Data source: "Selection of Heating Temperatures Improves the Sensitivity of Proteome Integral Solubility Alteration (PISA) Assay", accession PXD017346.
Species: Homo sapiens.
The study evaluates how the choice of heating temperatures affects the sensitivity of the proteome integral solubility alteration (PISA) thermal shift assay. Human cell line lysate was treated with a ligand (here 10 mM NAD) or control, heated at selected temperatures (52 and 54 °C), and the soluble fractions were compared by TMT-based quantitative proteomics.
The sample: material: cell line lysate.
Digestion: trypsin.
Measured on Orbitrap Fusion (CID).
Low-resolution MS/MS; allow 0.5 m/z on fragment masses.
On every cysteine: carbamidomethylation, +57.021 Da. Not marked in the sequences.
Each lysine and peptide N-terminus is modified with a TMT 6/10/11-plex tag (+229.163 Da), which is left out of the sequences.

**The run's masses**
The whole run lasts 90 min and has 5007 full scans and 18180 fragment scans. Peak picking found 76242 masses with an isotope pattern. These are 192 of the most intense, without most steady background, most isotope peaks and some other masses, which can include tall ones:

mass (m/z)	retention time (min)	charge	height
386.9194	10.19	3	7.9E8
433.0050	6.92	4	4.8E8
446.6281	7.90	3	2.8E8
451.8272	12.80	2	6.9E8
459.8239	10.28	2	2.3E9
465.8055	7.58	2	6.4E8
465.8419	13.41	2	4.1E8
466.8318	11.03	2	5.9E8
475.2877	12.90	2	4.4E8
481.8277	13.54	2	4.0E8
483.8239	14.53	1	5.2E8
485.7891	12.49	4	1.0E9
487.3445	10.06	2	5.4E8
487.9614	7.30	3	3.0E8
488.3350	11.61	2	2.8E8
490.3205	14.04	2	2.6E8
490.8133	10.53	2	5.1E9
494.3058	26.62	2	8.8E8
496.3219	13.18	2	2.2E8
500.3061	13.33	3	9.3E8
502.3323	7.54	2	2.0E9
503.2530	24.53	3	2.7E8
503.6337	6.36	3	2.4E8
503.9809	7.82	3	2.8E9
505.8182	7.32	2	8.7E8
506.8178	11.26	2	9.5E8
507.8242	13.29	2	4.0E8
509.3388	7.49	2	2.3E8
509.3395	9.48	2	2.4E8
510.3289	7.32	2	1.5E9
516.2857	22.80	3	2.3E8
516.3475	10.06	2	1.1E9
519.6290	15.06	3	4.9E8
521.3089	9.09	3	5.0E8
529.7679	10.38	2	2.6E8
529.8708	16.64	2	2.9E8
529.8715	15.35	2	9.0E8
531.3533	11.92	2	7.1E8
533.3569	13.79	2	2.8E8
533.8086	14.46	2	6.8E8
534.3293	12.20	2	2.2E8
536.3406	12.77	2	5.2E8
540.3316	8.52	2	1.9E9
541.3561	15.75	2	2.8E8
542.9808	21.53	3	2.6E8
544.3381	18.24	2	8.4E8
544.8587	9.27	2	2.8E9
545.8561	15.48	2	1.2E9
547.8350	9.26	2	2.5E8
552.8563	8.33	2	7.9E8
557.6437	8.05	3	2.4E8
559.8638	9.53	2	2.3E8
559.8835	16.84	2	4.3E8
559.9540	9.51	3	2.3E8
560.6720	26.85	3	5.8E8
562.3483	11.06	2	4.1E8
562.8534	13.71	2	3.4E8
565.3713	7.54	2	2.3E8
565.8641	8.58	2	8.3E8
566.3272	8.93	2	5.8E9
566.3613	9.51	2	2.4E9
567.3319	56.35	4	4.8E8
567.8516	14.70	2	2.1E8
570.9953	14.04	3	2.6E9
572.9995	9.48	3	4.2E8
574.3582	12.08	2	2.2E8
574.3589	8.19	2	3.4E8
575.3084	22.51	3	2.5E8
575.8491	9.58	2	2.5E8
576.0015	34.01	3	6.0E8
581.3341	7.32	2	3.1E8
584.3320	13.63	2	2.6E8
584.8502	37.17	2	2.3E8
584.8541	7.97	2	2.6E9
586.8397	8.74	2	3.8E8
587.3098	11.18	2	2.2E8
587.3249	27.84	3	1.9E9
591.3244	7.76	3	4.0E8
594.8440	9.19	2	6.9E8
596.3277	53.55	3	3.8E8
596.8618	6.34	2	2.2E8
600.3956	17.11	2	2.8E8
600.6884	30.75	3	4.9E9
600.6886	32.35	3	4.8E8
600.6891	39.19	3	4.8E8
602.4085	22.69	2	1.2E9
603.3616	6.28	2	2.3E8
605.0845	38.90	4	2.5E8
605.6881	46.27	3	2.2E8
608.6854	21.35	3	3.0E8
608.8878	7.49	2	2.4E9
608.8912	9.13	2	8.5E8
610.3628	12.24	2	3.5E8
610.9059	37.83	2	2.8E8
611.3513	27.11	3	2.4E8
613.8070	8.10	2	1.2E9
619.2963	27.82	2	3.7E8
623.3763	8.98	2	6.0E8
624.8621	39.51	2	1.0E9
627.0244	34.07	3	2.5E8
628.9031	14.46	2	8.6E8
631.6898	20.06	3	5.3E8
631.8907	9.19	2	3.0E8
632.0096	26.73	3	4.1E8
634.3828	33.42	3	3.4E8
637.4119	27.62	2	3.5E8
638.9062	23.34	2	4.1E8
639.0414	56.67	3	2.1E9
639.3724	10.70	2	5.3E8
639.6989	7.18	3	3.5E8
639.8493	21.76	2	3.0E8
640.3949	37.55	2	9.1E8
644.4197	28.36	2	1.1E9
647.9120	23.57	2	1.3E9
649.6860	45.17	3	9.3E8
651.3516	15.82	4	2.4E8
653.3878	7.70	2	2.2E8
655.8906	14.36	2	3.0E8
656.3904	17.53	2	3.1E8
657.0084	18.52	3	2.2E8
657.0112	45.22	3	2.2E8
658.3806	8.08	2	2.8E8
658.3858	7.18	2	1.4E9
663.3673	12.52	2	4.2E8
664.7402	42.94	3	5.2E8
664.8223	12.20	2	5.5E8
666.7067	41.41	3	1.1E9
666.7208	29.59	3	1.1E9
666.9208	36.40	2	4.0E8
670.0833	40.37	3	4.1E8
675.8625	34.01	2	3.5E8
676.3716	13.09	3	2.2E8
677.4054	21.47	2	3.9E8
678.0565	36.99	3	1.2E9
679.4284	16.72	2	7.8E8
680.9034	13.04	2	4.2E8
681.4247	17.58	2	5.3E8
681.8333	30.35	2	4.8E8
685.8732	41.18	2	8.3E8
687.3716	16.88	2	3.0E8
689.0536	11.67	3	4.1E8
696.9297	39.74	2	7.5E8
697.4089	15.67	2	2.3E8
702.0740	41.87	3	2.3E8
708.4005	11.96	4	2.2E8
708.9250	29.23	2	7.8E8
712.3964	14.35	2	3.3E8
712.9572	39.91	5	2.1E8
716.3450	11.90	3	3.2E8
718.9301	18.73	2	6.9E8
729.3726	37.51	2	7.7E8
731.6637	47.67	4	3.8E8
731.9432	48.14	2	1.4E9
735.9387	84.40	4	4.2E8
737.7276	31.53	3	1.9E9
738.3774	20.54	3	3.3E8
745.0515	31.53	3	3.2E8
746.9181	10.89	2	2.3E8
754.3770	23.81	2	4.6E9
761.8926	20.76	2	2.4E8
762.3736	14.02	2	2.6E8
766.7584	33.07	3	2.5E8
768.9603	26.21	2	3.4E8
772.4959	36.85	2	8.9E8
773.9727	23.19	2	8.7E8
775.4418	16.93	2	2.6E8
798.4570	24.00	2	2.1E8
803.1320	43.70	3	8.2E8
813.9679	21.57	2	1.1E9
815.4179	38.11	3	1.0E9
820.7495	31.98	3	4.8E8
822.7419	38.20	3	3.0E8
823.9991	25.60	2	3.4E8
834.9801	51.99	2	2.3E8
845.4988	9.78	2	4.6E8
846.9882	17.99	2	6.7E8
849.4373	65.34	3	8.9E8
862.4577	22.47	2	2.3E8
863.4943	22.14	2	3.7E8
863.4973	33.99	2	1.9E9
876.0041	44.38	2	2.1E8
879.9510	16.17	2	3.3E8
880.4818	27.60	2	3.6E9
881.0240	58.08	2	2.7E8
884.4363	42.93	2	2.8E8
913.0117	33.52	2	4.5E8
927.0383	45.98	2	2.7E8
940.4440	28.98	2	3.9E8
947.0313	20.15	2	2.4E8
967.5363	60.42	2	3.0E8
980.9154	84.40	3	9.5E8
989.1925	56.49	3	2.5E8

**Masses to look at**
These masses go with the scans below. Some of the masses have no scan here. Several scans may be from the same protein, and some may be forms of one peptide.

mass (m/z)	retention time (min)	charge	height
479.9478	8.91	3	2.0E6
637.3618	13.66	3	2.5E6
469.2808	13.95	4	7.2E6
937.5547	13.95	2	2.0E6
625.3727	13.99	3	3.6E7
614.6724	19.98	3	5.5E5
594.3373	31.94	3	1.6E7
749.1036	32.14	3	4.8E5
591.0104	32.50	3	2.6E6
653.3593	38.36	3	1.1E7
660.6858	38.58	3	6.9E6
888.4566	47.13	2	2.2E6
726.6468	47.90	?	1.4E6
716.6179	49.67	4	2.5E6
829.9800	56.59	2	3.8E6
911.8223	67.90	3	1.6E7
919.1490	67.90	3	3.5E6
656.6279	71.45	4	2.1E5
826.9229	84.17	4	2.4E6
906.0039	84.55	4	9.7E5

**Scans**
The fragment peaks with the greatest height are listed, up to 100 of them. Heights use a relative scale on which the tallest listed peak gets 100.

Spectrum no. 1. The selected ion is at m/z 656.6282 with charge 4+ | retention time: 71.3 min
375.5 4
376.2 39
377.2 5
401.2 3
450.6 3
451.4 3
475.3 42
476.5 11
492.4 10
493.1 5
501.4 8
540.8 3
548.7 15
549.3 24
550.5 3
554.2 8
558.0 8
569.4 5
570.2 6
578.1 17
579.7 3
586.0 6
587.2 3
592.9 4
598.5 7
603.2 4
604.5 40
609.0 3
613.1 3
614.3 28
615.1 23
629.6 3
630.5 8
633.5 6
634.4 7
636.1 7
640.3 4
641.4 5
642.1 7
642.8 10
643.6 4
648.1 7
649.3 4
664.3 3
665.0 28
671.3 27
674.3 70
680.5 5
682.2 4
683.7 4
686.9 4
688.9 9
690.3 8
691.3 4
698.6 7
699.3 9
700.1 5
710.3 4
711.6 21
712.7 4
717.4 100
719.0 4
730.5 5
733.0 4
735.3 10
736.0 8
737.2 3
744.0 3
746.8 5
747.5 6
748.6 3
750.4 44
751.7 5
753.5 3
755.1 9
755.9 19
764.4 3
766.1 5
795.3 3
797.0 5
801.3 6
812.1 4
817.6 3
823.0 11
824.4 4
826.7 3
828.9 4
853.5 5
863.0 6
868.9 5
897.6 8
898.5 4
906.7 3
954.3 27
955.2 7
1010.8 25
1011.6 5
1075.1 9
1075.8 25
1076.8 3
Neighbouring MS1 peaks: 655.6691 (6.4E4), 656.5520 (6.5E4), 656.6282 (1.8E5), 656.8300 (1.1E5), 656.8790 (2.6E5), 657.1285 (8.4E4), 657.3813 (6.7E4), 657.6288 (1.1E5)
Annotated peaks: 376.2 -> y1 +K, 475.3 -> y2 +V, 604.5 -> y3 +E, 717.4 -> y4 +I, 549.3 -> y7++ +EHN, 578.1 -> y8++ +G, 642.8 -> y9++ +E, 730.5 -> b4, 801.3 -> b5 +A, 501.4 -> b7++ +VT, 614.3 -> b9++ +LI, 671.3 -> b10++ +L, 735.3 -> b11++ +E, 954.3 -> b15++, 1010.8 -> b16++ +I, 1075.1 -> b17++ +E, 699.3 -> y10++ or y4-H2O, 755.1 -> b12-H2O++ or y11++, 377.2 -> y1 13C, 476.5 -> y2 13C
Call: QIMQAVTLILEGEHNIEVK
Confidence: 99%

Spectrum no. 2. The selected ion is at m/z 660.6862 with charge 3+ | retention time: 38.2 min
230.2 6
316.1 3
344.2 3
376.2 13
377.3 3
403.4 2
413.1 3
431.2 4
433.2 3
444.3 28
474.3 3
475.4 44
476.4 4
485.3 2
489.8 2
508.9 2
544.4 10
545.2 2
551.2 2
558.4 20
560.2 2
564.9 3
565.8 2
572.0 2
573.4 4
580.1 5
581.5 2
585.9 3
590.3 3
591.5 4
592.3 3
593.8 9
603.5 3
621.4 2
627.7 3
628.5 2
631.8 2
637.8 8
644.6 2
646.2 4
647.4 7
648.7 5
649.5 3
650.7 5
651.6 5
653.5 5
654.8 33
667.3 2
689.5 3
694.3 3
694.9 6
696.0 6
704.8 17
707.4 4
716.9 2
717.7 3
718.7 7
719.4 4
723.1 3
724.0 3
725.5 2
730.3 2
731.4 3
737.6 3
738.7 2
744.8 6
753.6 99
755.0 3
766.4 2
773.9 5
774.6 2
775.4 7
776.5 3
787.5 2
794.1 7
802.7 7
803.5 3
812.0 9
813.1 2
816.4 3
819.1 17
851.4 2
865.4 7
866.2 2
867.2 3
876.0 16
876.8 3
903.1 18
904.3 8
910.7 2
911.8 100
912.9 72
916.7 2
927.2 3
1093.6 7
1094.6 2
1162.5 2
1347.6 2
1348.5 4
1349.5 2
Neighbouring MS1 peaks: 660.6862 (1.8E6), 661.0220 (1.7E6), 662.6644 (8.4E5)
Annotated peaks: 376.2 -> y1 +K, 475.4 -> y2 +V, 590.3 -> y3 +D, 647.4 -> y4 +G, 865.4 -> y6 +AF, 775.4 -> y12++, 819.1 -> y13++ +S, 344.2 -> b1 +N, 431.2 -> b2 +S, 544.4 -> b3 +I, 707.4 -> b4 +Y, 851.4 -> b6 +SG, 558.4 -> b8++ +LE[Cation:Na], 753.6 -> b12++, 316.1 -> a1, 593.8 -> y9++ or b9++, 654.8 -> precursor-H2O+++, 377.3 -> y1 13C, 476.4 -> y2 13C, 545.2 -> b3 13C
Call: NSIYSGLEAFGDVK plus a sodium ion in place of a proton (+21.982 Da), site not determined
Confidence: 90%

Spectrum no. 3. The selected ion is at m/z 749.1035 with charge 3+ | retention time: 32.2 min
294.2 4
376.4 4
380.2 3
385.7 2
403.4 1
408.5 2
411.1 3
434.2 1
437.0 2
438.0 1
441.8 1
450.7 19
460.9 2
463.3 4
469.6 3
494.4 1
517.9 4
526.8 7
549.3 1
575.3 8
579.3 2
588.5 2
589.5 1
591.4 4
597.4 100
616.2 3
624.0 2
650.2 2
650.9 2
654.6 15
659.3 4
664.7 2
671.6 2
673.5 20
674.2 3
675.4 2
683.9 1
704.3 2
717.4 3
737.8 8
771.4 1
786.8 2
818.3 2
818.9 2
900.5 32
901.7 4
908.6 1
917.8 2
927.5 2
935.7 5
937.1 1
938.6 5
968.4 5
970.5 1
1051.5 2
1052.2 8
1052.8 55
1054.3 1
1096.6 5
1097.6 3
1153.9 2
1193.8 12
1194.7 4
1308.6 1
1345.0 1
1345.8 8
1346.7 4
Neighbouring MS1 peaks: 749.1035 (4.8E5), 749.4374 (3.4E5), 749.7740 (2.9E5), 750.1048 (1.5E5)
Annotated peaks: 376.4 -> y1 +K, 463.3 -> y2 +S, 591.4 -> y3 +Q, 900.5 -> y6 +PVL, 450.7 -> y6++, 1096.6 -> y8 +PV, 1193.8 -> y9 +P, 597.4 -> y9++, 654.6 -> y10++ +N, 616.2 -> b4, 938.6 -> b8, 1052.8 -> b9 +N, 526.8 -> b9++, 575.3 -> b10++ +P, 624.0 -> b11++ +P, 1345.8 -> b12 +V, 935.7 -> b17++, 517.9 -> b9-H2O++, 673.5 -> b5 or b12++, 901.7 -> y6 13C, 1097.6 -> y8 13C, 1194.7 -> y9 13C, 1346.7 -> b12 13C
Call: SLGEGPPANPPVPVLQSK
Confidence: 90%

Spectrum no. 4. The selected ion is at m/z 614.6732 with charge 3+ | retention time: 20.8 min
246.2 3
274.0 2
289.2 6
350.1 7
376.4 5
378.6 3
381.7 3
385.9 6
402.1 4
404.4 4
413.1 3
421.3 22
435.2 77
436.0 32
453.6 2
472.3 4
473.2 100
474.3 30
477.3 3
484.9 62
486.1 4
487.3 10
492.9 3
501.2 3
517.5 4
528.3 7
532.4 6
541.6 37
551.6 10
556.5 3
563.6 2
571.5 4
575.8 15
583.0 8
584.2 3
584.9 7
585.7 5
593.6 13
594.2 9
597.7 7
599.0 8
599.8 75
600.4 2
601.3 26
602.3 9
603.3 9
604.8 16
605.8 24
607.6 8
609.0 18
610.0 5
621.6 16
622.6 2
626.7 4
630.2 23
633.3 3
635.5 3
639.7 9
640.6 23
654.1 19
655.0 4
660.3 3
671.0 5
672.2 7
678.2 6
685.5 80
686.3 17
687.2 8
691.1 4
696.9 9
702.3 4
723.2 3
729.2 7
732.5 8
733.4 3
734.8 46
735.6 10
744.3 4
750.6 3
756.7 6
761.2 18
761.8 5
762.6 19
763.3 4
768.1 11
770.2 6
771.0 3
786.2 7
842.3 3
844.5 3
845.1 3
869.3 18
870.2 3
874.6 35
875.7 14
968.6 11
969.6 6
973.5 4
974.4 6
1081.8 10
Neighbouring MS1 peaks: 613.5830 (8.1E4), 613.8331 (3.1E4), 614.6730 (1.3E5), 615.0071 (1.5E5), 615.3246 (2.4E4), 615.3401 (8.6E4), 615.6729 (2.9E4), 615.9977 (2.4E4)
Annotated peaks: 473.2 -> y2 +PK, 761.2 -> y4 +CQ, 874.6 -> y5 +L, 973.5 -> y6 +V, 487.3 -> y6++, 472.3 -> b2 +LE, 869.3 -> b5 +EMH, 435.2 -> b5++, 968.6 -> b6 +V, 484.9 -> b6++, 541.6 -> b7++ +L, 685.5 -> b9++ +CQ, 601.3 -> y3 or b3, 621.6 -> y8++ or b8++, 474.3 -> y2 13C, 870.2 -> b5 13C, 875.7 -> y5 13C, 969.6 -> b6 13C
Call: LEEMHVLCQPK
Confidence: 99%

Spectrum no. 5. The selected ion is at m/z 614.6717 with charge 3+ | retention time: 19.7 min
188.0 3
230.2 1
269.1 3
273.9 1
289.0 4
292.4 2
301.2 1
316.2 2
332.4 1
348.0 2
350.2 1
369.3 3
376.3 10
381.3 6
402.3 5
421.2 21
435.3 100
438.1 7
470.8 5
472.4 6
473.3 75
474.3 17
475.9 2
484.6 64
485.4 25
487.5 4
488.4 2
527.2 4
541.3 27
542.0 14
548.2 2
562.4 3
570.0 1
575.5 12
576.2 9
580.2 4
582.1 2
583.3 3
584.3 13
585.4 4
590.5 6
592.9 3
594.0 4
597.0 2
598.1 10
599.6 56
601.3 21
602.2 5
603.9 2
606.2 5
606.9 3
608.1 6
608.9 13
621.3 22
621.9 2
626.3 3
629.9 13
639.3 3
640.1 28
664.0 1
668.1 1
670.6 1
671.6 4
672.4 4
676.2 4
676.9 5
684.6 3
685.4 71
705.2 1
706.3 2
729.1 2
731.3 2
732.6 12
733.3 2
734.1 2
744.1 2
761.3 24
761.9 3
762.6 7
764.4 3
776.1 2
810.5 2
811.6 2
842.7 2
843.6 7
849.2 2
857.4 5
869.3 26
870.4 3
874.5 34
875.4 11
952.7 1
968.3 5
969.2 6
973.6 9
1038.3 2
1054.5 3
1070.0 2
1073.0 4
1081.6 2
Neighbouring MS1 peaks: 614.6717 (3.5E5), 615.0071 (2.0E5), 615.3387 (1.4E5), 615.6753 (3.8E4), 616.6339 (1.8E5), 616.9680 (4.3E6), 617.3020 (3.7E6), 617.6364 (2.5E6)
The same precursor as scan 4. The peaks in common include that scan's b6++, b7++, b9++, y2, y4, y5, y6 and y6++.
Annotated peaks: 376.3 -> y1 +K, 473.3 -> y2 +P, 761.3 -> y4 +CQ, 874.5 -> y5 +L, 973.6 -> y6 +V, 487.5 -> y6++, 472.4 -> b2 +LE, 732.6 -> b4 +EM, 869.3 -> b5 +H, 435.3 -> b5++, 484.6 -> b6++ +V, 1081.6 -> b7 +L, 541.3 -> b7++, 685.4 -> b9++ +CQ, 584.3 -> y3-NH3, 601.3 -> y3 or b3, 621.3 -> y8++ or b8++, 608.9 -> precursor-H2O+++, 474.3 -> y2 13C, 585.4 -> y3-NH3 13C, 870.4 -> b5 13C, 875.4 -> y5 13C
Call: LEEMHVLCQPK
Confidence: 99%

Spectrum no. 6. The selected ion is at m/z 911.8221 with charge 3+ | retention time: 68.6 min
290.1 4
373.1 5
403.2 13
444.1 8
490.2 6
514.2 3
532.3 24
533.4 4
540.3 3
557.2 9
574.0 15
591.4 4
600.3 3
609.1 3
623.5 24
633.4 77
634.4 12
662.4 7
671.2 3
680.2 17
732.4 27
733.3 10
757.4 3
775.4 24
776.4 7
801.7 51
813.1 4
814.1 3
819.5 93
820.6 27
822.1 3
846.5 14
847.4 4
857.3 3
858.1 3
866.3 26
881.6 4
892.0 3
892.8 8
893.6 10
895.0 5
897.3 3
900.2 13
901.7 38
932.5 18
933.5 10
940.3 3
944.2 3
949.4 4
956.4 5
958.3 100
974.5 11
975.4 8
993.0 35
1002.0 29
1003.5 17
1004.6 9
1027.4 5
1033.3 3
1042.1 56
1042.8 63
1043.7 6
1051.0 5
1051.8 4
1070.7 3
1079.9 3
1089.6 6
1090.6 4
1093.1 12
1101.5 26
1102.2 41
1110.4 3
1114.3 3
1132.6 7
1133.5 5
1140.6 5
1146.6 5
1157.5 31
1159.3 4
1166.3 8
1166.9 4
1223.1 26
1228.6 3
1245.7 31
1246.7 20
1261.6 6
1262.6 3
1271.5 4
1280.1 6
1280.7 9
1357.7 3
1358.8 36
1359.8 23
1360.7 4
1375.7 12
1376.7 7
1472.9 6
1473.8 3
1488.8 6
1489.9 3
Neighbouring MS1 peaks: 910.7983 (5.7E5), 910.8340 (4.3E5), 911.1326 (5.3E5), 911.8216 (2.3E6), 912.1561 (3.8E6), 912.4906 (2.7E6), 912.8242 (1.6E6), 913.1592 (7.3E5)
Annotated peaks: 290.1 -> y2 +DR, 403.2 -> y3 +L, 532.3 -> y4 +E, 633.4 -> y5 +T, 732.4 -> y6 +V, 819.5 -> y7 +S, 932.5 -> y8 +L, 1003.5 -> y9 +A, 1132.6 -> y10 +E, 1261.6 -> y11 +E, 1375.7 -> y12 +N, 1488.8 -> y13 +I, 591.4 -> b3 +FLT, 662.4 -> b4 +A, 775.4 -> b5 +L, 846.5 -> b6 +A, 974.5 -> b7 +Q, 1089.6 -> b8 +D, 1146.6 -> b9 +G, 574.0 -> b9++, 1245.7 -> b10 +V, 623.5 -> b10++, 1358.8 -> b11 +I, 680.2 -> b11++, 1472.9 -> b12 +N, 801.7 -> b13++ +E, 866.3 -> b14++ +E, 901.7 -> b15++ +A, 958.3 -> b16++ +L, 1002.0 -> b17++ +S, 1101.5 -> b19++ +VT, 1166.3 -> b20++ +E, 1223.1 -> b21++ +L, 1357.7 -> y12-H2O, 1228.6 -> b10-NH3, 1042.1 -> b18-H2O++, 533.4 -> y4 13C, 733.3 -> y6 13C, 776.4 -> b5 13C, 820.6 -> y7 13C, 847.4 -> b6 13C, 933.5 -> y8 13C, 975.4 -> b7 13C, 1004.6 -> y9 13C, 1090.6 -> b8 13C, 1133.5 -> y10 13C, 1246.7 -> b10 13C, 1262.6 -> y11 13C, 1359.8 -> b11 13C, 1376.7 -> y12 13C, 1473.8 -> b12 13C, 1489.9 -> y13 13C
Call: FLTALAQDGVINEEALSVTELDR
Confidence: 99%

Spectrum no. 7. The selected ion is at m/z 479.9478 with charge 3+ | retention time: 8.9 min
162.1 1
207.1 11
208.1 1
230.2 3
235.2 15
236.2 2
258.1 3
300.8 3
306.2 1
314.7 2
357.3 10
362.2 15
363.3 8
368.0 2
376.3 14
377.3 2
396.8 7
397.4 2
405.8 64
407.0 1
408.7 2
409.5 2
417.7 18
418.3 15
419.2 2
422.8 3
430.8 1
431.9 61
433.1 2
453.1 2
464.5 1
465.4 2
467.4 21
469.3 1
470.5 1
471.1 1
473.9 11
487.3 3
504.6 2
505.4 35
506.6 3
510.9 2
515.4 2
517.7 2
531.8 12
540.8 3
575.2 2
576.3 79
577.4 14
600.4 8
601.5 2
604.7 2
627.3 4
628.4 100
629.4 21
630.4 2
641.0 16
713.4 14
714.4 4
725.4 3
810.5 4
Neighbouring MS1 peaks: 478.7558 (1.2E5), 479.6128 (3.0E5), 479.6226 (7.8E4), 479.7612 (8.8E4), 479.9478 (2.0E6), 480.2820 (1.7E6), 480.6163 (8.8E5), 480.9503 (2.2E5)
Annotated peaks: 376.3 -> y1 +K, 505.4 -> y2 +E, 576.3 -> y3 +A, 713.4 -> y4 +H, 357.3 -> y4++, 810.5 -> y5 +P, 405.8 -> y5++, 418.3 -> b2 +GM, 515.4 -> b3 +P, 628.4 -> b4 +L, 314.7 -> b4++, 725.4 -> b5 +P, 431.9 -> b6++ +H, 467.4 -> b7++ +A, 531.8 -> b8++ +E, 396.8 -> y5-H2O++, 422.8 -> b6-H2O++, 473.9 -> precursor-H2O+++, 377.3 -> y1 13C, 419.2 -> b2 13C, 506.6 -> y2 13C, 577.4 -> y3 13C, 629.4 -> b4 13C, 714.4 -> y4 13C
Call: GMPLPHAEK
Confidence: 99%

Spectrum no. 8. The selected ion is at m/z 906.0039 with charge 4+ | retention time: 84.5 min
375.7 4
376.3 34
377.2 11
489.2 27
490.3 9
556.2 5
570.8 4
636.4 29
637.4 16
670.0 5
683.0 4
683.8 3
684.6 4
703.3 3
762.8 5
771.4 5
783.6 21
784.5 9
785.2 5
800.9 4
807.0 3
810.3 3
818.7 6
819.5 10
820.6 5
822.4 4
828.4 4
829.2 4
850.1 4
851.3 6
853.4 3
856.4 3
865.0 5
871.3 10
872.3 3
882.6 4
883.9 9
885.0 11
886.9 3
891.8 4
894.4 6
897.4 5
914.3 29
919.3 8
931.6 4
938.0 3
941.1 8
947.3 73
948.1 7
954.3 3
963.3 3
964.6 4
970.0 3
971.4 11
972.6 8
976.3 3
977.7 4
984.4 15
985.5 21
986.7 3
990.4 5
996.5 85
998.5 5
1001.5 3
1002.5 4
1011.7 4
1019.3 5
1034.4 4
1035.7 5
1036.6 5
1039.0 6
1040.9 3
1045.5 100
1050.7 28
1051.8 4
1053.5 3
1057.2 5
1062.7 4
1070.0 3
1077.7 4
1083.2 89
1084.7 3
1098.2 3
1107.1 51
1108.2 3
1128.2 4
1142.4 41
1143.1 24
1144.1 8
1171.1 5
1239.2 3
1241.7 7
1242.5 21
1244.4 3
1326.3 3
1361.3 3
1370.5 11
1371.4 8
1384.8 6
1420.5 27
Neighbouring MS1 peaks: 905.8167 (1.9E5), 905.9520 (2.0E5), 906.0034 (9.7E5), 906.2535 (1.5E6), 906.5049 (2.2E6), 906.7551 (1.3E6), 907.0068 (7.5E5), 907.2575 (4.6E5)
Annotated peaks: 376.3 -> y1 +K, 489.2 -> y2 +L, 636.4 -> y3 +F, 783.6 -> y4 +F, 882.6 -> y5 +V, 1011.7 -> y6 +E, 883.9 -> y13++, 771.4 -> b5, 971.4 -> b7 +IS, 871.3 -> b15++, 1107.1 -> b19++, 1142.4 -> b20++ +A, 1370.5 -> b24++, 984.4 -> b17++ or y15++, 377.2 -> y1 13C, 490.3 -> y2 13C, 637.4 -> y3 13C, 784.5 -> y4 13C, 972.6 -> b7 13C
Call: EPTVDISPDTVGTLSLIMLAQAQEVFFLK
Confidence: 90%

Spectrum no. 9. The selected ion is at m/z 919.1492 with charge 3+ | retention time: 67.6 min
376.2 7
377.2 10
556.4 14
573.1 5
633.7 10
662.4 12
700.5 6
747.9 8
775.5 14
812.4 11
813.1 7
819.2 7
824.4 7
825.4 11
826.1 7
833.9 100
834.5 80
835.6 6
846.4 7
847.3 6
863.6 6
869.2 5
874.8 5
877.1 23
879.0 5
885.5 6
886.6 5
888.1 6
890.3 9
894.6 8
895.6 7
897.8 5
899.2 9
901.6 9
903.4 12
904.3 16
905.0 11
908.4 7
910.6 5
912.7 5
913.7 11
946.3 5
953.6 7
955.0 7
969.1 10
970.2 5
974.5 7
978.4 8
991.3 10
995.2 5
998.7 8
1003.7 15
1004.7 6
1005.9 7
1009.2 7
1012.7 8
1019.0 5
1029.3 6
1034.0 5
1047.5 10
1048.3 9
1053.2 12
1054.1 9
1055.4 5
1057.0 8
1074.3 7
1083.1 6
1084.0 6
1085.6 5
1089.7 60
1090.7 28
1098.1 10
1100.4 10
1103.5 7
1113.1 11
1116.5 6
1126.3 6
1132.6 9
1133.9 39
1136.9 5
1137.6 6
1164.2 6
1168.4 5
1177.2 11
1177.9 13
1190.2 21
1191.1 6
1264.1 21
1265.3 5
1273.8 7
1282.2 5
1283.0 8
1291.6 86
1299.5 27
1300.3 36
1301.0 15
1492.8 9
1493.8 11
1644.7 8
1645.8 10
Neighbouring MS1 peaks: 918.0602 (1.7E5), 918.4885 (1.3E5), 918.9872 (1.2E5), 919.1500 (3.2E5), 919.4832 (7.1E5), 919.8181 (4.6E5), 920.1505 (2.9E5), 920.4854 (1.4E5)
Against scan 6, this peptide measures about 21.98 Da heavier. The peaks in common include that scan's b4, b5, b7, b8 and y10. Moved by the same mass, divided by the ion's charge: scan 6's b13++ to 812.4, b14++ to 877.1, b15++ to 912.7, b16++ to 969.1, b17++ to 1012.7.
Annotated peaks: 1132.6 -> y10, 833.9 -> y15++, 991.3 -> y18++ +AQD, 1047.5 -> y19++ +L, 1083.1 -> y20++ +A, 1133.9 -> y21++ +T, 1190.2 -> y22++ +L, 377.2 -> b1 +F, 662.4 -> b4 +LTA, 775.5 -> b5 +L, 974.5 -> b7 +AQ, 1089.7 -> b8 +D, 812.4 -> b13++, 877.1 -> b14++ +E, 912.7 -> b15++ +A, 969.1 -> b16++ +L, 1012.7 -> b17++ +S, 1113.1 -> b19++ +VT, 1177.2 -> b20++ +E, 1291.6 -> b22++ +LD, 1492.8 -> y13-H2O, 1493.8 -> y13-NH3, 1053.2 -> b18-H2O++, 1003.7 -> y9 or b17-H2O++, 1090.7 -> b8 13C
Call: FLTALAQDGVINEEALSVTELDR with a sodium ion in place of a proton (+21.982 Da); the site is not settled
Confidence: 90%

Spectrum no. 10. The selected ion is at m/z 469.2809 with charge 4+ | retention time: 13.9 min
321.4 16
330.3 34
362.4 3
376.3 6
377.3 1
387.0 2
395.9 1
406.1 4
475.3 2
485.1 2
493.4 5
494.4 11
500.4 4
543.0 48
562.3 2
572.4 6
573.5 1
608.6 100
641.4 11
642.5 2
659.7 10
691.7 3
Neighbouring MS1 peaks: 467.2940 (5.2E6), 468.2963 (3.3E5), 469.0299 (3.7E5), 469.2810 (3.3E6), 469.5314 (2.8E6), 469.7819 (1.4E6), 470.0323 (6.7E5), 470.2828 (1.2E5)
Annotated peaks: 376.3 -> y1 +K, 475.3 -> y2 +V, 659.7 -> y4 +PS, 330.3 -> y4++, 493.4 -> b5++, 543.0 -> b6++ +V, 608.6 -> b7++ +M, 641.4 -> y4-H2O, 321.4 -> y4-H2O++, 377.3 -> y1 13C, 642.5 -> y4-H2O 13C
Call: GKPEDVMPSVK
Confidence: 99%

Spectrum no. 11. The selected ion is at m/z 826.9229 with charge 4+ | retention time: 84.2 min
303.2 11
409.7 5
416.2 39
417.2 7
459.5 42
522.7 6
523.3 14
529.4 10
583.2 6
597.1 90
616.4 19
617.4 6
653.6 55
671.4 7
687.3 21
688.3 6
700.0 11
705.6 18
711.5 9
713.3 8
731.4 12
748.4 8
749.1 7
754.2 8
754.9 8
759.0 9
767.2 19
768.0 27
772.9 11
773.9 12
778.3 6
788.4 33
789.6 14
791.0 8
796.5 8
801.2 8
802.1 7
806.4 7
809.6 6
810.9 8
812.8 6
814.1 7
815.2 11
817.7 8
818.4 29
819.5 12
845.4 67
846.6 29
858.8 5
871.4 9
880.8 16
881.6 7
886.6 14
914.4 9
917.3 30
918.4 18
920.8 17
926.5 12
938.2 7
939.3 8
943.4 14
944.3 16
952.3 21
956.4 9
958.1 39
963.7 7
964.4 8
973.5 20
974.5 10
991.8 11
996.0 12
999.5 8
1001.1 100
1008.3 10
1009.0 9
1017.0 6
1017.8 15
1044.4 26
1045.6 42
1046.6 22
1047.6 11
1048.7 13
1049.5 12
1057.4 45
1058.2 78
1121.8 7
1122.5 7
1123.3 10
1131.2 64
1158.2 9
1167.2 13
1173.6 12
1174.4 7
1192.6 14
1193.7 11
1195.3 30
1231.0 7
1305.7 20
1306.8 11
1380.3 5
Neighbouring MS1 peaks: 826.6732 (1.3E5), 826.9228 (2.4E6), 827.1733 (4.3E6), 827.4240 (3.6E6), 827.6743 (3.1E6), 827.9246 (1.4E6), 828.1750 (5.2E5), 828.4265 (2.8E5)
Annotated peaks: 303.2 -> y2 +QR, 416.2 -> y3 +L, 529.4 -> y4 +I, 616.4 -> y5 +S, 731.4 -> y6 +D, 788.4 -> y7 +G, 845.4 -> y8 +G, 973.5 -> y9 +Q, 1044.4 -> y10 +A, 522.7 -> y10++, 1173.6 -> y11 +E, 773.9 -> y15++, 886.6 -> y17++ +IL, 943.4 -> y18++ +N, 1057.4 -> y20++ +IN, 687.3 -> b4, 818.4 -> b5 +M, 917.3 -> b6 +V, 459.5 -> b6++, 1045.6 -> b7 +Q, 1192.6 -> b8 +F, 597.1 -> b8++, 1305.7 -> b9 +I, 653.6 -> b9++, 938.2 -> b14++, 1017.0 -> b16++ +GT, 1008.3 -> b16-H2O++, 417.2 -> y3 13C, 617.4 -> y5 13C, 688.3 -> b4 13C, 819.5 -> b5 13C, 846.6 -> y8 13C, 918.4 -> b6 13C, 974.5 -> y9 13C, 1046.6 -> b7 13C, 1174.4 -> y11 13C, 1193.7 -> b8 13C, 1306.8 -> b9 13C
Call: NVEDMVQFINNILDGTVEAQGGDSILQR
Confidence: 99%

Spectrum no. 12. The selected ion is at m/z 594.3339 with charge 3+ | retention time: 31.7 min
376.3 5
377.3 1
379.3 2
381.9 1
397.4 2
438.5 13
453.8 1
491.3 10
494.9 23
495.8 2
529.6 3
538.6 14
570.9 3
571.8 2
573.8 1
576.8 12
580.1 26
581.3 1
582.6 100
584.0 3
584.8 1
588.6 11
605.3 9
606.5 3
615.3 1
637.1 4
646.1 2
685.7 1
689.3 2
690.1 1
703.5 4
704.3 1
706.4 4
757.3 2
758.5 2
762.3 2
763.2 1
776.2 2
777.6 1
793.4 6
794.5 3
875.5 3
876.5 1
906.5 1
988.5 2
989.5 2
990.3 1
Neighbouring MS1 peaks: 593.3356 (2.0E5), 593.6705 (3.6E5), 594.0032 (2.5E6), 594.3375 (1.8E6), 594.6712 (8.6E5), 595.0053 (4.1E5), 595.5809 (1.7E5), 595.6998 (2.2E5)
Annotated peaks: 376.3 -> y1 +K, 491.3 -> y2 +D, 605.3 -> y3 +N, 706.4 -> y4 +T, 793.4 -> y5 +S, 584.0 -> y8++ +FLL, 875.5 -> b6, 438.5 -> b6++, 988.5 -> b7 +L, 494.9 -> b7++, 538.6 -> b8++ +S, 646.1 -> b10++ +TN, 703.5 -> b11++ +D, 689.3 -> y4-NH3, 580.1 -> b9-H2O++, 637.1 -> b10-H2O++, 377.3 -> y1 13C, 606.5 -> y3 13C, 690.1 -> y4-NH3 13C, 794.5 -> y5 13C, 876.5 -> b6 13C, 989.5 -> b7 13C
Call: N[Deamidated]AAQFLLSTNDK
Confidence: 75%
Other possibilities: NAAQ[Deamidated]FLLSTNDK (20%)
Same sequence; the site is what is uncertain.

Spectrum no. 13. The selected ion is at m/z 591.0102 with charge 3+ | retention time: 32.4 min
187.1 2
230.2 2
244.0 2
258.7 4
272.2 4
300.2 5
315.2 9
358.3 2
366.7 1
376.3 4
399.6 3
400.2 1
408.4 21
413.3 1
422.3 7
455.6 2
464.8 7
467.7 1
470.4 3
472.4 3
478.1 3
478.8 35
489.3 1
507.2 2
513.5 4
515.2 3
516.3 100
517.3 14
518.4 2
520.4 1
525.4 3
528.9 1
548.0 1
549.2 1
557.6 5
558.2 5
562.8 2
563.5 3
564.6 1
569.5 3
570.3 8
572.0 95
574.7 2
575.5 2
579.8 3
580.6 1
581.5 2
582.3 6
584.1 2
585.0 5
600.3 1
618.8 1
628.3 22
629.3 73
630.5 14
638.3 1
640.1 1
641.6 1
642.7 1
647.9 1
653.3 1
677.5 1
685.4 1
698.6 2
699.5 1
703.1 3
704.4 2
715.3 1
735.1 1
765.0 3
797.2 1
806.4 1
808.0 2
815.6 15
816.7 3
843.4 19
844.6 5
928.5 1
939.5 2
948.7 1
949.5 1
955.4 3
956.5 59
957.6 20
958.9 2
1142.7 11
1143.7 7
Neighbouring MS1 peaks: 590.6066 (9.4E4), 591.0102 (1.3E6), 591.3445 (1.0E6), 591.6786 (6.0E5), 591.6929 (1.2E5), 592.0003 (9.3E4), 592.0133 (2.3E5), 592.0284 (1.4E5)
Annotated peaks: 376.3 -> y1 +K, 516.3 -> y3 +GT[Dehydrated], 258.7 -> y3++, 629.3 -> y4 +I, 815.6 -> y5 +W, 408.4 -> y5++, 464.8 -> y6++ +L, 472.4 -> b2 +LE, 843.4 -> b5 +QDQ, 422.3 -> b5++, 956.5 -> b6 +L, 478.8 -> b6++, 1142.7 -> b7 +W, 572.0 -> b7++, 628.3 -> b8++ +I, 698.6 -> b10++ +GT[Dehydrated], 582.3 -> b3-H2O, 939.5 -> b6-NH3, 315.2 -> y4++ or a1, 517.3 -> y3 13C, 630.5 -> y4 13C, 816.7 -> y5 13C, 844.6 -> b5 13C, 957.6 -> b6 13C, 1143.7 -> b7 13C
Call: LEQDQLWIGT[Dehydrated]K
Confidence: 85%

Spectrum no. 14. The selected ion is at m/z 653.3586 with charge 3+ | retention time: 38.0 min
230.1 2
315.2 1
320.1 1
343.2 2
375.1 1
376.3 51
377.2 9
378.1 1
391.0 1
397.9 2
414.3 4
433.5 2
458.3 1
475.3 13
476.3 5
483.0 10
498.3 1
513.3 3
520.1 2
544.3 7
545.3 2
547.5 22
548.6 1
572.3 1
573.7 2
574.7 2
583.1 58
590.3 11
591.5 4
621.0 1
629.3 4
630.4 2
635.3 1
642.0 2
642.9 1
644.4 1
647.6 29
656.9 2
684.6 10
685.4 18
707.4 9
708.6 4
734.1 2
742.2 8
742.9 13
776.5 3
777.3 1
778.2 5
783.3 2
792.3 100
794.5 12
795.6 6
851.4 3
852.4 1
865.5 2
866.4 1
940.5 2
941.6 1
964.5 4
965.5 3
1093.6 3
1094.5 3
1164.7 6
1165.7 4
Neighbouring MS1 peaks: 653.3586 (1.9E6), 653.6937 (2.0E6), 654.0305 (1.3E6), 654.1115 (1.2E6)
Compared with scan 2, this peptide measures about 21.98 Da lighter. Shared peaks include scan 2's b3, b4, b6, y1, y2 and y3. Moved by the same mass, divided by the ion's charge: that scan's b8++ to 547.5, b12++ to 742.2.
Annotated peaks: 376.3 -> y1 +K, 475.3 -> y2 +V, 590.3 -> y3 +D, 544.3 -> b3 +NSI, 707.4 -> b4 +Y, 851.4 -> b6 +SG, 964.5 -> b7 +L, 483.0 -> b7++, 1093.6 -> b8 +E, 547.5 -> b8++, 684.6 -> b11++ +AFG, 742.2 -> b12++ +D, 792.3 -> b13++ +V, 629.3 -> y4-H2O, 414.3 -> b2-NH3, 583.1 -> y9++ or b9++, 794.5 -> y5 or b5, 377.2 -> y1 13C, 476.3 -> y2 13C, 591.5 -> y3 13C, 630.4 -> y4-H2O 13C, 708.6 -> b4 13C, 852.4 -> b6 13C, 965.5 -> b7 13C, 1094.5 -> b8 13C
Call: NSIYSGLEAFGDVK
Confidence: 99%

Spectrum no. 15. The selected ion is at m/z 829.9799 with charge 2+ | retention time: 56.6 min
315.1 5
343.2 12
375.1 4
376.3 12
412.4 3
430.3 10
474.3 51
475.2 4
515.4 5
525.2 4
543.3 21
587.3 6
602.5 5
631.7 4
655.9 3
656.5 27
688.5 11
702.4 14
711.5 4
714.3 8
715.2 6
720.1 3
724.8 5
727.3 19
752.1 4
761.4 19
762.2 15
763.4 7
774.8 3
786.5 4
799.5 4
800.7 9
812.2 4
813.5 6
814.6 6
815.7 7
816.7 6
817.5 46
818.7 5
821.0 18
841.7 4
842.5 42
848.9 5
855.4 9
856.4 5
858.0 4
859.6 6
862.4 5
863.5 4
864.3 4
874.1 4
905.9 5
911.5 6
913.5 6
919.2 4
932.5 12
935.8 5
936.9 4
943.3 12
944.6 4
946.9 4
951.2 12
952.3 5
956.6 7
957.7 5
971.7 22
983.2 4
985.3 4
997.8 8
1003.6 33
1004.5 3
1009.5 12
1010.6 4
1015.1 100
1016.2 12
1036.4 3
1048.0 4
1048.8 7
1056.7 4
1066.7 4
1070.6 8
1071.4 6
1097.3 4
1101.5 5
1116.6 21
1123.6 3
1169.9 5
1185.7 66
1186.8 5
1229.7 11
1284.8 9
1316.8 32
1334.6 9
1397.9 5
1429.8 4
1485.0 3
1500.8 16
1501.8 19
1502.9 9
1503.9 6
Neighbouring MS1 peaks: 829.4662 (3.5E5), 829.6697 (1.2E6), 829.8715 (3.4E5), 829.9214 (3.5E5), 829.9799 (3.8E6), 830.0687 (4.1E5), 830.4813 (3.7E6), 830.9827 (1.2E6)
Annotated peaks: 375.1 -> y3 +LSR, 474.3 -> y4 +V, 688.5 -> y6 +VD, 817.5 -> y7 +E, 932.5 -> y8 +D, 1003.6 -> y9 +A, 1116.6 -> y10 +L, 1229.7 -> y11 +L, 1316.8 -> y12 +S, 343.2 -> b1 +L, 430.3 -> b2 +S, 543.3 -> b3 +L, 656.5 -> b4 +L, 727.3 -> b5 +A, 842.5 -> b6 +D, 971.7 -> b7 +E, 1070.6 -> b8 +V, 1185.7 -> b9 +D, 1284.8 -> b10 +V, 1397.9 -> b11 +L, 1485.0 -> b12 +S, 799.5 -> y7-H2O, 412.4 -> b2-H2O, 315.1 -> a1, 515.4 -> a3, 821.0 -> precursor-H2O++, 475.2 -> y4 13C, 818.7 -> y7 13C, 1004.5 -> y9 13C, 1186.8 -> b9 13C
Call: LSLLADEVDVLSR
Confidence: 99%

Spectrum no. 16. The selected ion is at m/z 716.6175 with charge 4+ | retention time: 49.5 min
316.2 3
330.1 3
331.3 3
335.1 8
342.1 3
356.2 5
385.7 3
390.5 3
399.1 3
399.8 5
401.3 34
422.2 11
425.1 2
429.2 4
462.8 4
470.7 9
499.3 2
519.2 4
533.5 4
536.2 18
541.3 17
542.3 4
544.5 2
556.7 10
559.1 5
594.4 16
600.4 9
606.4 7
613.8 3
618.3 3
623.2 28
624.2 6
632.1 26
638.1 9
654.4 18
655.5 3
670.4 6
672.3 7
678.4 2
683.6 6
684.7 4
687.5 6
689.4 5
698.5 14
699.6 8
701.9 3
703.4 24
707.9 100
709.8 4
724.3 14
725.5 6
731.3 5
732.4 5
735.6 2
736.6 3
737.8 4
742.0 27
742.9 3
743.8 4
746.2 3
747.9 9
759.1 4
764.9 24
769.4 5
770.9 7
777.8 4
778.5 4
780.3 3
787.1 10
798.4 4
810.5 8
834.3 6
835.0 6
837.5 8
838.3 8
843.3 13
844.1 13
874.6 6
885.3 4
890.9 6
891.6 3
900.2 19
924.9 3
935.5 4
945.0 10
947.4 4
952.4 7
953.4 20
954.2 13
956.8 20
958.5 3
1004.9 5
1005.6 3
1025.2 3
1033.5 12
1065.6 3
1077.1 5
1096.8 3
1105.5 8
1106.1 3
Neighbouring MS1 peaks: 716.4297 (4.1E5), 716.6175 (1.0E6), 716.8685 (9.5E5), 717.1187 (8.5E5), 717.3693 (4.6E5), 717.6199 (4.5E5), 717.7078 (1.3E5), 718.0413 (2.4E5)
Annotated peaks: 335.1 -> y2 +CR, 422.2 -> y3 +S, 536.2 -> y4 +N, 623.2 -> y5 +S, 724.3 -> y6 +T, 952.4 -> y8 +DL, 1065.6 -> y9 +I, 924.9 -> y16++, 953.4 -> y17++ +G, 1033.5 -> y18++ +C, 1105.5 -> y20++ +GS, 541.3 -> b3 +TPI, 654.4 -> b4 +I, 798.4 -> b6 +GS, 958.5 -> b7 +C, 787.1 -> b13++, 843.3 -> b14++ +L, 900.2 -> b15++ +L, 956.8 -> b16++ +I, 542.3 -> b3 13C, 624.2 -> y5 13C, 655.5 -> b4 13C
Call: TPIIGSCGTQEQALLIDLTSNSCR
Confidence: 99%

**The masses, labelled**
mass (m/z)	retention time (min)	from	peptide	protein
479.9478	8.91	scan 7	GMPLPHAEK	SPTY2D1
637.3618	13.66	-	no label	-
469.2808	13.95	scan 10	GKPEDVMPSVK	UBFD1
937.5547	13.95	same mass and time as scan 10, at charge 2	GKPEDVMPSVK	UBFD1
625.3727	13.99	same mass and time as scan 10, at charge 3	GKPEDVMPSVK	UBFD1
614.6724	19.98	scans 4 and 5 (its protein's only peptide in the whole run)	LEEMHVLCQPK	EOGT (rests on one peptide)
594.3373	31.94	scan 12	N[Deamidated]AAQFLLSTNDK (site uncertain)	PPP2R2A
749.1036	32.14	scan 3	SLGEGPPANPPVPVLQSK	-
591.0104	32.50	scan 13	LEQDQLWIGT[Dehydrated]K	UBFD1
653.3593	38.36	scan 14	NSIYSGLEAFGDVK	HMGCS1
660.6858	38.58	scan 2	NSIYSGLEAFGDVK + a sodium ion in place of a proton (+21.982 Da) (site open)	HMGCS1
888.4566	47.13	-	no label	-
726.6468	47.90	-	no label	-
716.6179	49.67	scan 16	TPIIGSCGTQEQALLIDLTSNSCR	GOLGB1
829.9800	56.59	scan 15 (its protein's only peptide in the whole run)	LSLLADEVDVLSR	MTMR10 (rests on one peptide)
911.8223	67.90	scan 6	FLTALAQDGVINEEALSVTELDR	PDCD6IP
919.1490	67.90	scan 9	FLTALAQDGVINEEALSVTELDR with a sodium ion in place of a proton (+21.982 Da) (unlocalised)	PDCD6IP
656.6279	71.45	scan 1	QIMQAVTLILEGEHNIEVK	ARMC8
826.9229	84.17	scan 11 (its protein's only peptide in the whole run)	NVEDMVQFINNILDGTVEAQGGDSILQR	TMX3 (rests on one peptide)
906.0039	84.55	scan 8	EPTVDISPDTVGTLSLIMLAQAQEVFFLK	PDCD6IP

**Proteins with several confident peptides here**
- Scans 6, 8 and 9: 2 peptides of Programmed cell death 6-interacting protein (PDCD6IP, Q8WUM4). These scans cover residues 174-202 and 584-606 of its 868 residues.
- Scans 10 and 13: 2 peptides of Ubiquitin domain-containing protein UBFD1 (UBFD1, O14562). These scans cover residues 197-207 and 235-245 of its 309 residues.